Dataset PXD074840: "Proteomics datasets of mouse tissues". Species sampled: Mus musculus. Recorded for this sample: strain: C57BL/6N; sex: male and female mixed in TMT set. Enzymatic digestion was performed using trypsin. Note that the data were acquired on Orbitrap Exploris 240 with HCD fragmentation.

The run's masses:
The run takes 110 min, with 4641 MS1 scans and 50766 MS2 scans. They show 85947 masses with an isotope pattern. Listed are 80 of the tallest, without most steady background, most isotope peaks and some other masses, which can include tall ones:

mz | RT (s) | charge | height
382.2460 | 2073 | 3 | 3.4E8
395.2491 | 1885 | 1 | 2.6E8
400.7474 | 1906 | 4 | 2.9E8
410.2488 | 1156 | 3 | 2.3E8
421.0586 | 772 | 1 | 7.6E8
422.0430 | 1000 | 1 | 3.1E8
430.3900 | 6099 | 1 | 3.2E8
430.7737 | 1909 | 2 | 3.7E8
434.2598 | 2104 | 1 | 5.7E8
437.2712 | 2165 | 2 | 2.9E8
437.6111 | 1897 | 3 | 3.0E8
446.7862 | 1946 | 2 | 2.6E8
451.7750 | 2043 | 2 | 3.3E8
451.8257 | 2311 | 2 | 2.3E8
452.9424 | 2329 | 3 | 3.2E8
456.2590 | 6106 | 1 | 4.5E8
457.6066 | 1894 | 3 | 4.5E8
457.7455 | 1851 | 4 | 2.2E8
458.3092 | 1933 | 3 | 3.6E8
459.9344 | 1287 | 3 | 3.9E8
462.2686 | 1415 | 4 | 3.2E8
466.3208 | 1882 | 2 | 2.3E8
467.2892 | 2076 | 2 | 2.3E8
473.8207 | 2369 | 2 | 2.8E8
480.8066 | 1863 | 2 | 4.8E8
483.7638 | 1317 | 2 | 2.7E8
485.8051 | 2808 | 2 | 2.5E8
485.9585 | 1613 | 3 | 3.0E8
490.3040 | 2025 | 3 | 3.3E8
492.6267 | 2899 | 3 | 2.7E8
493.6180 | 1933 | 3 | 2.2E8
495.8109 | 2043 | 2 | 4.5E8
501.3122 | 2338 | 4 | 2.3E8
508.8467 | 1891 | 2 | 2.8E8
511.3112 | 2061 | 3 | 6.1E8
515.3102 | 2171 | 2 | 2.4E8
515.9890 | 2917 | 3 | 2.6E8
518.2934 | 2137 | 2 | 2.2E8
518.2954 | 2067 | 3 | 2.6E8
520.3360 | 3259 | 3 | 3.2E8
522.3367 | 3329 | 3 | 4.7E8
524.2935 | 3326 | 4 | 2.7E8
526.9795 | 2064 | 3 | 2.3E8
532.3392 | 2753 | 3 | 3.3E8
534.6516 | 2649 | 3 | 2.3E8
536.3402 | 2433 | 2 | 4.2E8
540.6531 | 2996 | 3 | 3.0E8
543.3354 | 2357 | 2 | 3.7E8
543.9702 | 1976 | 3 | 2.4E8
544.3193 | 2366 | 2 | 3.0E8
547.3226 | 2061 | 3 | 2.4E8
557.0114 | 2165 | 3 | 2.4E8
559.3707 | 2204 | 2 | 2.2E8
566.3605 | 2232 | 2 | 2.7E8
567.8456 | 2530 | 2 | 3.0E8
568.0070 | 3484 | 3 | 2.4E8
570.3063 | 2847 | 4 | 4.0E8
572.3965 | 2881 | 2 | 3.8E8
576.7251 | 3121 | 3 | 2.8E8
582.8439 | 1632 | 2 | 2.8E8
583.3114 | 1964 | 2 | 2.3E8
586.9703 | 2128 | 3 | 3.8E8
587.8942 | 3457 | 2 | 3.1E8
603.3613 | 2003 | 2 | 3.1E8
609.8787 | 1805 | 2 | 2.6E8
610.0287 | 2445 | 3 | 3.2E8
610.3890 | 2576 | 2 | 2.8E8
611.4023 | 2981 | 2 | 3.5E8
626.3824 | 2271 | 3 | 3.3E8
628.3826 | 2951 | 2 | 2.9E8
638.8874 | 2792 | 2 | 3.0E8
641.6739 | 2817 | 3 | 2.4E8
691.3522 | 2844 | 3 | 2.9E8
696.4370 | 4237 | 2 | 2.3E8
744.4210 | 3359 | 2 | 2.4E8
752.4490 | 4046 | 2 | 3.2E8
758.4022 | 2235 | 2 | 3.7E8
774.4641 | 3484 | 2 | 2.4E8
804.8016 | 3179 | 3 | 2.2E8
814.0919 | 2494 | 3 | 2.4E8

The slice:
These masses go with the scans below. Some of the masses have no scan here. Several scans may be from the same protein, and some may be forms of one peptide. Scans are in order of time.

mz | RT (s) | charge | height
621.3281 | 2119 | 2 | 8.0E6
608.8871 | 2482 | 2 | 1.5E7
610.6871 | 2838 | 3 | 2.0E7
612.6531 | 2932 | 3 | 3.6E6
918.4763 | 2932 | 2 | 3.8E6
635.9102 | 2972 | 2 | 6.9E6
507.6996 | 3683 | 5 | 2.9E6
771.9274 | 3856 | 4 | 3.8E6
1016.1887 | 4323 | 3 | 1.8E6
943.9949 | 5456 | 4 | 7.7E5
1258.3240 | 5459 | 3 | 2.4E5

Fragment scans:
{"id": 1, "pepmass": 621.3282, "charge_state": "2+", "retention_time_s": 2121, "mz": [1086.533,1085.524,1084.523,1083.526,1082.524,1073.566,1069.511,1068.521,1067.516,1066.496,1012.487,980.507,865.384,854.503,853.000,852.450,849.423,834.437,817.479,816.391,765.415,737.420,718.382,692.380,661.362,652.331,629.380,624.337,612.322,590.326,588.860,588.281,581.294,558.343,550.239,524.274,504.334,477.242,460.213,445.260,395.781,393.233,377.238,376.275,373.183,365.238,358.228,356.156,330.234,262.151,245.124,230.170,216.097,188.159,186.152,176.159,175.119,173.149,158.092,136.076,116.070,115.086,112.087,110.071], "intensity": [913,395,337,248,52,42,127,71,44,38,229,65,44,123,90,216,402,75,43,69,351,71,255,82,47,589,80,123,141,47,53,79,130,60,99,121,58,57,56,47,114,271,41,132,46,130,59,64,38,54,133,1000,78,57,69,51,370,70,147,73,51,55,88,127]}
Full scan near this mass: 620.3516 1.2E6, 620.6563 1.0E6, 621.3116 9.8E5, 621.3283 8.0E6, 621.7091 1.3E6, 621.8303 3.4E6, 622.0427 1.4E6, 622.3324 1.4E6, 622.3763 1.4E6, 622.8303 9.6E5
Fragment annotation: 112.09 = R-NH3 immonium, 136.08 = Y immonium, 158.09 = y1-NH3, 175.12 = y1, 230.17 = cleaved tag, 245.12 = y2-NH3, 262.15 = y2, 365.24 = a1, 373.18 = y3-NH3, 393.23 = b1, 460.21 = y4-NH3, 477.24 = y4, 524.27 = b2, 581.29 = b3, 590.33 = y5, 612.32 = precursor-H2O++, 624.34 = a4, 652.33 = b4, 661.36 = y6, 718.38 = y7, 737.42 = a5, 765.42 = b5, 834.44 = b6-H2O, 849.42 = y8, 852.45 = b6, 980.51 = b7
Top candidate: (tmt)-YMGALSQSR - 99%
Source protein: Hydroxylysine kinase (Hykk, Q5U5V2)

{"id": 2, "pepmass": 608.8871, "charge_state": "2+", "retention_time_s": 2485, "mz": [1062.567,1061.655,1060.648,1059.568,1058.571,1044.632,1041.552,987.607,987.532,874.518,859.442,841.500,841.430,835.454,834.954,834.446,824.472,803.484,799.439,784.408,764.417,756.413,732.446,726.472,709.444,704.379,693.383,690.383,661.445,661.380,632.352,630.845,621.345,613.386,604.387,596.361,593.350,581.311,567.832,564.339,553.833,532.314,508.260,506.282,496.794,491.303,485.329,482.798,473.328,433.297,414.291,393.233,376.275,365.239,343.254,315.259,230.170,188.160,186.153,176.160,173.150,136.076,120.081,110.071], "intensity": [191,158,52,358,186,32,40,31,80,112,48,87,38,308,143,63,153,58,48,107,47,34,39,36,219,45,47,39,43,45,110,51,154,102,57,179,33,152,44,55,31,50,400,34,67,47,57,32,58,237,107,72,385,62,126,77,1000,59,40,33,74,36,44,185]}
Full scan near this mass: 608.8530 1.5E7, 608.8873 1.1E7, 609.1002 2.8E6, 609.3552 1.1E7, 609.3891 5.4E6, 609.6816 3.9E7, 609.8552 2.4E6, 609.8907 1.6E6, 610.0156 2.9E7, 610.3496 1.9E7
Fragment annotation: 230.17 = cleaved tag, 315.26 = a1, 343.25 = b1, 376.28 = y1, 414.29 = b2, 485.33 = b3, 491.30 = y2, 596.36 = b4-NH3, 604.39 = y3, 613.39 = b4, 709.44 = b5-NH3, 726.47 = b5, 732.45 = y4, 803.48 = y5, 824.47 = b6-NH3, 841.50 = b6, 874.52 = y6
Top candidate: (tmt)-LAAQLDK(tmt) - 99%
Source protein: Hydroxylysine kinase (Hykk, Q5U5V2)
Further peaks fit a co-eluting peptide: (tmt)-FEK(tmt)EAAEMGK(tmt) (3+), giving 433.30 = y2, 506.28 = b2, 564.34 = y3, 693.38 = y4, 764.42 = y5, 835.45 = y6

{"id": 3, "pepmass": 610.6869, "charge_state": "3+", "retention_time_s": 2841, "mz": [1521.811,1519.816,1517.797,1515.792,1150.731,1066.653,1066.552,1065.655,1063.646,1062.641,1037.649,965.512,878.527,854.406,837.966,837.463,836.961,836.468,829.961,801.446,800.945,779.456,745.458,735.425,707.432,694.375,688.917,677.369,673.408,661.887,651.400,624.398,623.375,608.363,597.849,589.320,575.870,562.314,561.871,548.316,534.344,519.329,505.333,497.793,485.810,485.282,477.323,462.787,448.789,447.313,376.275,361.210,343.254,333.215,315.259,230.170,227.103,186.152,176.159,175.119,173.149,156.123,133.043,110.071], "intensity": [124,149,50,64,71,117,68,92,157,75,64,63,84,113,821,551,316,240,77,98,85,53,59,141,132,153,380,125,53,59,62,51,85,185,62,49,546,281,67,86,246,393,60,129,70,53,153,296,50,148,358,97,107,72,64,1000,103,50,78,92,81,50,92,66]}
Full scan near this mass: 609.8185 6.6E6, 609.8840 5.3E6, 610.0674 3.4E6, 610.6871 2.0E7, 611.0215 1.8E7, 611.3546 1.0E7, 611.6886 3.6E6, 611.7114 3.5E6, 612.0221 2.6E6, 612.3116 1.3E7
Fragment annotation: 230.17 = cleaved tag, 333.22 = a1, 361.21 = b1, 376.28 = y1, 477.32 = y2, 497.79 = b4++, 562.31 = b5++, 608.36 = y3, 661.89 = y7++, 677.37 = b7++, 707.43 = y4, 735.43 = y8++, 836.47 = y5, 965.51 = y6
Top candidate: (tmt)-MFK(tmt)EEVMTK(tmt) - 99%
Source protein: Hydroxylysine kinase (Hykk, Q5U5V2)

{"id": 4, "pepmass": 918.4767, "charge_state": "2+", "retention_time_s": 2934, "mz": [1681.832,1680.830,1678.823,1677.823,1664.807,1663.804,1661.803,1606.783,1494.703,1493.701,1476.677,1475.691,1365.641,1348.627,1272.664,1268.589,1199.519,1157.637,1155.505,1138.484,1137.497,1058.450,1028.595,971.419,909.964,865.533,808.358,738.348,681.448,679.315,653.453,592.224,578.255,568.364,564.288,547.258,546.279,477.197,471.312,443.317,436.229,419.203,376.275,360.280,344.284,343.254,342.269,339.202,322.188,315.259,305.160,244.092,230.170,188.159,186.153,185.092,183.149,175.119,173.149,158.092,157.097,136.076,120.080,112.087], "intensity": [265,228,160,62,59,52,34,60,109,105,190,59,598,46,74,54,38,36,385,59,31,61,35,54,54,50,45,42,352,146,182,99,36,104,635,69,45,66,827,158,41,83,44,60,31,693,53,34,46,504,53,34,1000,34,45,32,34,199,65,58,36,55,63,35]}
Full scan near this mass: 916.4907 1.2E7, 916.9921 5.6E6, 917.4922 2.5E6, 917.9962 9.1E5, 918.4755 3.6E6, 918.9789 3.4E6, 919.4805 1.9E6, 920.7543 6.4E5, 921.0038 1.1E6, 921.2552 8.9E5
Fragment annotation: 112.09 = R-NH3 immonium, 120.08 = F immonium, 136.08 = Y immonium, 157.10 = internal PS-CO, 158.09 = y1-NH3, 175.12 = y1, 185.09 = internal PS, 230.17 = cleaved tag, 244.09 = internal DQ, 305.16 = y2-NH3, 315.26 = a1, 322.19 = y2, 339.20 = internal QPL, 343.25 = b1, 419.20 = y3-NH3, 436.23 = y3, 443.32 = a2, 471.31 = b2, 477.20 = internal PSYE, 546.28 = y4-H2O, 547.26 = y4-NH3, 564.29 = y4, 568.36 = b3, 578.26 = y9++, 592.22 = internal PSYED, 653.45 = a4, 679.32 = y5, 681.45 = b4, 738.35 = y12-H2O++, 808.36 = y6, 865.53 = b6, 909.96 = precursor-NH3++, 971.42 = y7, 1028.60 = b7, 1058.45 = y8, 1137.50 = y9-H2O, 1138.48 = y9-NH3, 1155.51 = y9, 1157.64 = b8, 1268.59 = y10, 1272.66 = b9, 1365.64 = y11, 1475.69 = y12-H2O, 1476.68 = y12-NH3, 1493.70 = y12, 1494.70 = y12 13C
Top candidate: (tmt)-IQPLPSYEDQNFR - 99%
Source protein: Hydroxylysine kinase (Hykk, Q5U5V2)

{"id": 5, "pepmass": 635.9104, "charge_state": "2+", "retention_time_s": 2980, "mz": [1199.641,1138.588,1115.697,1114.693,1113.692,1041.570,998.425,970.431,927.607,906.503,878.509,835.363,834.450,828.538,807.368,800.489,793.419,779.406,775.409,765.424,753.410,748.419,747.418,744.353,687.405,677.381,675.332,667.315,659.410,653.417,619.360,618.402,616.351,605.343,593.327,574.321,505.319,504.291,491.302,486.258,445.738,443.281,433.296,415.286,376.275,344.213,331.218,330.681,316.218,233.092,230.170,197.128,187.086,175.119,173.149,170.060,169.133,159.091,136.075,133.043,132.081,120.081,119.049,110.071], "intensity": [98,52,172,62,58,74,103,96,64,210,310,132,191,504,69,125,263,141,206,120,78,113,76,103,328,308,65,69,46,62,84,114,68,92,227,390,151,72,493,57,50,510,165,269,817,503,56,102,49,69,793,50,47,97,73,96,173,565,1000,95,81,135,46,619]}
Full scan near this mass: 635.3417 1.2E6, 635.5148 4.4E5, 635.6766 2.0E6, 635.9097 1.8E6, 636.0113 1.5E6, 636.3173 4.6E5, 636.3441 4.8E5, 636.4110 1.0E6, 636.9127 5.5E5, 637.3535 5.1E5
Fragment annotation: 230.17 = cleaved tag, 316.22 = a1, 344.21 = b1, 376.28 = y1, 415.29 = a2, 443.28 = b2, 505.32 = y2, 618.40 = y3, 653.42 = b4, 828.54 = y5, 927.61 = y6
Top candidate: (tmt)-NVPLLEK(tmt) - 99%
Source protein: Hydroxylysine kinase (Hykk, Q5U5V2)
Further peaks fit a co-eluting peptide: (tmt)-NVMLLPVGSADDGAHSQNEK(tmt) (4+), giving 574.32 = b3, 619.36 = y3, 687.41 = b4, 747.42 = y4, 800.49 = b5, 834.45 = y5

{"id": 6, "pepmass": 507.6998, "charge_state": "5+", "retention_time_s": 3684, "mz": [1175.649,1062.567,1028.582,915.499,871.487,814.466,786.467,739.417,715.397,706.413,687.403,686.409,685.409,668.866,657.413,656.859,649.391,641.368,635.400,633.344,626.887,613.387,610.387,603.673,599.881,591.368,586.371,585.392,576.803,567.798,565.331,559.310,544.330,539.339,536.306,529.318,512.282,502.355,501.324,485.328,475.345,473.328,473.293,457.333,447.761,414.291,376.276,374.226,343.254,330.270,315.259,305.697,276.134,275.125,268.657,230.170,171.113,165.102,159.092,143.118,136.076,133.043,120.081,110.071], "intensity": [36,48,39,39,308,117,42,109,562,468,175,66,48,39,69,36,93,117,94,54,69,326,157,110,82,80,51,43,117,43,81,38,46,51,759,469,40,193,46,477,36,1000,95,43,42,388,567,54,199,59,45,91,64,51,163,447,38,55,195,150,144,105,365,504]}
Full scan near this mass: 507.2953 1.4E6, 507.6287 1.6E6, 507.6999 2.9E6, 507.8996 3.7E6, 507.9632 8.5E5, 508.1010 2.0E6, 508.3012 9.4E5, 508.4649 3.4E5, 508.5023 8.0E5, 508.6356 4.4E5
Relative to scan 2, this peptide measures about 1317.70 Da heavier. The peaks in common include that scan's b1, b2, b3, b4 and y1.
Fragment annotation: 110.07 = H immonium, 120.08 = F immonium, 230.17 = cleaved tag, 275.13 = internal HH, 305.70 = y3++, 315.26 = a1, 343.25 = b1, 374.23 = y4++, 376.28 = y1, 414.29 = b2, 447.76 = y5++, 457.33 = a3, 473.29 = internal DK(tmt), 473.33 = y2, 485.33 = b3, 512.28 = y6++, 544.33 = internal DK(tmt)A, 565.33 = y10+++, 567.80 = y7-H2O++, 576.80 = y7++, 585.39 = a4, 586.37 = internal LDK(tmt), 591.37 = b7-NH3++, 599.88 = b7++, 603.67 = y11+++, 610.39 = y3, 613.39 = b4, 626.89 = b8-NH3++, 633.34 = y8++, 635.40 = b8++, 641.37 = y12+++, 657.41 = internal LDK(tmt)A, 668.87 = y9++
Top candidate: (tmt)-LAAQLDK(tmt)ALEEFHHPK(tmt) - 99%
Source protein: Hydroxylysine kinase (Hykk, Q5U5V2)

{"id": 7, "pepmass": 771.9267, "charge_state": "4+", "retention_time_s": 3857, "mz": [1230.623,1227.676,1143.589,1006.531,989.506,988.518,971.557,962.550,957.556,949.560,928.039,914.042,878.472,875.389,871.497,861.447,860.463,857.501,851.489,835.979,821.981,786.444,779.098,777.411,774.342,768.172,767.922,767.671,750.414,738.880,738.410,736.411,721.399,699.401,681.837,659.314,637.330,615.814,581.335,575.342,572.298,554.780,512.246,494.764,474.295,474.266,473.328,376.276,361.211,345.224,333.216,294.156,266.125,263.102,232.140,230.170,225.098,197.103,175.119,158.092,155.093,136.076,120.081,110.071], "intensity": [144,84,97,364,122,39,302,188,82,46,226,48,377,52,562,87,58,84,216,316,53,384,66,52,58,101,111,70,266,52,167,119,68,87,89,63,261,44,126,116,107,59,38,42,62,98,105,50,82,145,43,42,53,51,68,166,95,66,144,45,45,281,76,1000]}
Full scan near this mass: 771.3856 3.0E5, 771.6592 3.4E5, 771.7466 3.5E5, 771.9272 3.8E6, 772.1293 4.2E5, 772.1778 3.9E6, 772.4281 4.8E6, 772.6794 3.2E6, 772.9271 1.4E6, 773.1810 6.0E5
Fragment annotation: 110.07 = H immonium, 136.08 = Y immonium, 158.09 = y1-NH3, 175.12 = y1, 197.10 = internal SH-CO, 225.10 = internal SH, 230.17 = cleaved tag, 232.14 = y2, 266.13 = internal HQ, 333.22 = a1, 345.22 = y3, 361.21 = b1, 474.27 = y4, 474.30 = b2, 494.76 = y8-H2O++, 572.30 = y9++, 575.34 = b3, 581.34 = b8++, 615.81 = y10++, 637.33 = y5, 736.41 = b18+++, 738.41 = b4, 750.41 = y6, 767.67 = precursor-NH3++++, 767.92 = precursor-NH3++++ 13C, 768.17 = precursor-NH3++++ 13C2, 779.10 = b19+++, 786.44 = b12++, 835.98 = b13++, 851.49 = b5, 860.46 = y7-H2O, 861.45 = y7-NH3, 871.50 = b14++, 878.47 = y7, 928.04 = b15++, 962.55 = b16-H2O++, 971.56 = b16++, 988.52 = y8-H2O, 989.51 = y8-NH3, 1006.53 = y8, 1143.59 = y9, 1230.62 = y10
Top candidate: (tmt)-MLTYLPGRPIAEVAISHQQLYEIGR - 99%
Source protein: Hydroxylysine kinase (Hykk, Q5U5V2)

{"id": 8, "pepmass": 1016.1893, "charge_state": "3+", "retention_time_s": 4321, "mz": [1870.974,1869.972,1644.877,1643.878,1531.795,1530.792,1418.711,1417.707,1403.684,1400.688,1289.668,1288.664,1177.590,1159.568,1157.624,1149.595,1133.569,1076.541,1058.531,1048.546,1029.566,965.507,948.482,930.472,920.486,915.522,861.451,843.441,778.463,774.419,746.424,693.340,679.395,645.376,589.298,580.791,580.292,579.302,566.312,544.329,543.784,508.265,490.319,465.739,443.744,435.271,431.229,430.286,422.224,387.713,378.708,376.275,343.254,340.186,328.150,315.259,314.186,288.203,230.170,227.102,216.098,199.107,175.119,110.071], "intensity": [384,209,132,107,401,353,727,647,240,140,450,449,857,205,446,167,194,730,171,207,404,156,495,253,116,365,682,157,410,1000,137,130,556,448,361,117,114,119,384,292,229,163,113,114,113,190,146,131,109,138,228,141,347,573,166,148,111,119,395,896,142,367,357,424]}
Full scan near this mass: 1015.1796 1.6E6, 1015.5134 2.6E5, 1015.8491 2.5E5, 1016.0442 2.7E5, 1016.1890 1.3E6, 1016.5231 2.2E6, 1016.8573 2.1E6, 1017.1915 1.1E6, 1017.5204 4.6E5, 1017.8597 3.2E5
Fragment annotation: 110.07 = H immonium, 175.12 = y1, 199.11 = internal TP, 216.10 = internal NT, 227.10 = internal PE, 230.17 = cleaved tag, 288.20 = y2, 315.26 = a1, 328.15 = internal TPE, 340.19 = internal PEL, 343.25 = b1, 430.29 = b2, 435.27 = y3, 544.33 = b3, 566.31 = y4, 645.38 = b4, 679.40 = y5, 746.42 = a5, 774.42 = b5, 778.46 = y6, 843.44 = b6-H2O, 861.45 = b6, 915.52 = y7, 920.49 = a7, 930.47 = b7-H2O, 948.48 = b7, 1029.57 = y8, 1048.55 = a8, 1058.53 = b8-H2O, 1076.54 = b8, 1149.60 = a9, 1157.62 = y9, 1159.57 = b9-H2O, 1177.59 = b9, 1288.66 = y10, 1289.67 = y10 13C, 1400.69 = y11-NH3, 1403.68 = b11, 1417.71 = y11, 1418.71 = y11 13C, 1530.79 = y12, 1531.80 = y12 13C, 1643.88 = y13, 1644.88 = y13 13C, 1869.97 = y15, 1870.97 = y15 13C
Top candidate: (tmt)-ISNTESSQTPELIEMQNHVIMFLR - 99%
Source protein: Hydroxylysine kinase (Hykk, Q5U5V2)

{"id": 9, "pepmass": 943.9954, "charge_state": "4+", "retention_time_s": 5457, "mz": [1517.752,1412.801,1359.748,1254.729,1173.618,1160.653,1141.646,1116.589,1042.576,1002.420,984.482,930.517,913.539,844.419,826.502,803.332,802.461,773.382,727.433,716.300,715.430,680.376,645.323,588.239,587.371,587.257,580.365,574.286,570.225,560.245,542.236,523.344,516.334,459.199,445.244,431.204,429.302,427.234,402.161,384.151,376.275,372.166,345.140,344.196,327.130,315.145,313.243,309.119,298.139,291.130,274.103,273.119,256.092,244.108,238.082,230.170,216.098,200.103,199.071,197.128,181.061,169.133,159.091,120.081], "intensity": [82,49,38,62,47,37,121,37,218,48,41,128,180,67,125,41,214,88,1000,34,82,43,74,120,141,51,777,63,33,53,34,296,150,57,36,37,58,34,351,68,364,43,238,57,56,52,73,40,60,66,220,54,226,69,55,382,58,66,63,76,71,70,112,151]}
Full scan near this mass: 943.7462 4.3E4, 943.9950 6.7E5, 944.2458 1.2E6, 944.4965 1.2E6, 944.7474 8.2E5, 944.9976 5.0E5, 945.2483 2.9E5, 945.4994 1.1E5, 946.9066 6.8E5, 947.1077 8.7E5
Fragment annotation: 120.08 = F immonium, 159.09 = W immonium, 169.13 = internal PV-CO, 197.13 = internal PV, 199.07 = b2-H2O, 200.10 = internal QA, 216.10 = internal QS, 230.17 = cleaved tag, 244.11 = internal GW, 256.09 = b3-H2O, 273.12 = internal SGAG, 274.10 = b3, 315.15 = internal WQ, 327.13 = b4-H2O, 344.20 = internal PVF, 345.14 = b4, 372.17 = internal GWQ, 376.28 = y1, 384.15 = b5-H2O, 402.16 = b5, 429.30 = internal AK(tmt), 445.24 = internal PVFT, 459.20 = internal GWQS, 516.33 = internal SAK(tmt), 523.34 = y2, 560.25 = a6, 570.23 = b6-H2O, 574.29 = internal PVFTE, 580.37 = y3, 587.37 = internal ASAK(tmt), 588.24 = b6, 645.32 = internal PVFTEA, 716.30 = b7, 727.43 = y4, 803.33 = b8, 826.50 = y5, 913.54 = y6, 1002.42 = b10, 1042.58 = y7, 1141.65 = y8, 1254.73 = y9, 1412.80 = y11, 1517.75 = b13
Top candidate: (ac)-SSGAGWQSQASAK(tmt)PVFTEAQASALVESVFGFK(tmt) - 99%
Source protein: Hydroxylysine kinase (Hykk, Q5U5V2)

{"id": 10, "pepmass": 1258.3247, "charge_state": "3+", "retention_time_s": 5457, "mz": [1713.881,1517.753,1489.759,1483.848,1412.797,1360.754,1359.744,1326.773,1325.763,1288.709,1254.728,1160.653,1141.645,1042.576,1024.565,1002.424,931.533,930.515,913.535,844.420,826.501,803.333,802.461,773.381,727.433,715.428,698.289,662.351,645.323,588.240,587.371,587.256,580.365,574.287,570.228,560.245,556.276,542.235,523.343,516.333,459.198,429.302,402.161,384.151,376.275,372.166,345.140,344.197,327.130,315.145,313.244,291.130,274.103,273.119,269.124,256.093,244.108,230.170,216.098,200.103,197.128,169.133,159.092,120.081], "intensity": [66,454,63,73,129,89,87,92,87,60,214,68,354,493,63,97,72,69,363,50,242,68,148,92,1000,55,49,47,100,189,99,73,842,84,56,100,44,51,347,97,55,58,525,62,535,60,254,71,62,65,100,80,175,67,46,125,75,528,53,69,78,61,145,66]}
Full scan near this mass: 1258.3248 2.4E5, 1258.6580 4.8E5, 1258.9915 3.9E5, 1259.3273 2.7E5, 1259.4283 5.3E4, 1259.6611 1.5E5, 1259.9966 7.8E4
The same neutral mass as scan 9, in a different charge state and at about the same time. Recurring here: scan 9's y3, y4, y5, y6, y7, y8, y9 and y11.
Fragment annotation: 120.08 = F immonium, 159.09 = W immonium, 169.13 = internal PV-CO, 197.13 = internal PV, 200.10 = internal QA, 216.10 = internal QS, 230.17 = cleaved tag, 244.11 = internal GW, 256.09 = b3-H2O, 273.12 = internal SGAG, 274.10 = b3, 315.15 = internal WQ, 327.13 = b4-H2O, 344.20 = internal PVF, 345.14 = b4, 372.17 = internal GWQ, 376.28 = y1, 384.15 = b5-H2O, 402.16 = b5, 429.30 = internal AK(tmt), 459.20 = internal GWQS, 516.33 = internal SAK(tmt), 523.34 = y2, 560.25 = a6, 570.23 = b6-H2O, 574.29 = internal PVFTE, 580.37 = y3, 587.37 = internal ASAK(tmt), 588.24 = b6, 645.32 = internal PVFTEA, 698.29 = b7-H2O, 727.43 = y4, 803.33 = b8, 826.50 = y5, 913.54 = y6, 1002.42 = b10, 1024.57 = y7-H2O, 1042.58 = y7, 1141.65 = y8, 1254.73 = y9, 1325.76 = y10, 1326.77 = y10 13C, 1412.80 = y11, 1489.76 = a13, 1517.75 = b13, 1713.88 = b15
Top candidate: (ac)-SSGAGWQSQASAK(tmt)PVFTEAQASALVESVFGFK(tmt) - 99%
Source protein: Hydroxylysine kinase (Hykk, Q5U5V2)

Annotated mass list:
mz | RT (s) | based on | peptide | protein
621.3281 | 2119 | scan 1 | (tmt)-YMGALSQSR | Hykk
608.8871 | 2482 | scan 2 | (tmt)-LAAQLDK(tmt) | Hykk
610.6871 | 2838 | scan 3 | (tmt)-MFK(tmt)EEVMTK(tmt) | Hykk
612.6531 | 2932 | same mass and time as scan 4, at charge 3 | (tmt)-IQPLPSYEDQNFR | Hykk
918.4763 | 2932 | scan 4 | (tmt)-IQPLPSYEDQNFR | Hykk
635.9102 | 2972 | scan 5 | (tmt)-NVPLLEK(tmt) | Hykk
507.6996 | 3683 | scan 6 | (tmt)-LAAQLDK(tmt)ALEEFHHPK(tmt) | Hykk
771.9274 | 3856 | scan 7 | (tmt)-MLTYLPGRPIAEVAISHQQLYEIGR | Hykk
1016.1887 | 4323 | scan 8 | (tmt)-ISNTESSQTPELIEMQNHVIMFLR | Hykk
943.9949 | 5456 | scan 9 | (ac)-SSGAGWQSQASAK(tmt)PVFTEAQASALVESVFGFK(tmt) | Hykk
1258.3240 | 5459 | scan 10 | (ac)-SSGAGWQSQASAK(tmt)PVFTEAQASALVESVFGFK(tmt) | Hykk

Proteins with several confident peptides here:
- Scans 1, 2, 3, 4, 5, 6, 7, 8, 9 and 10: 9 peptides of Hydroxylysine kinase (Hykk, Q5U5V2). These scans cover residues 2-33, 37-49, 69-92, 128-168, 183-198 and 209-217 of its 376 residues.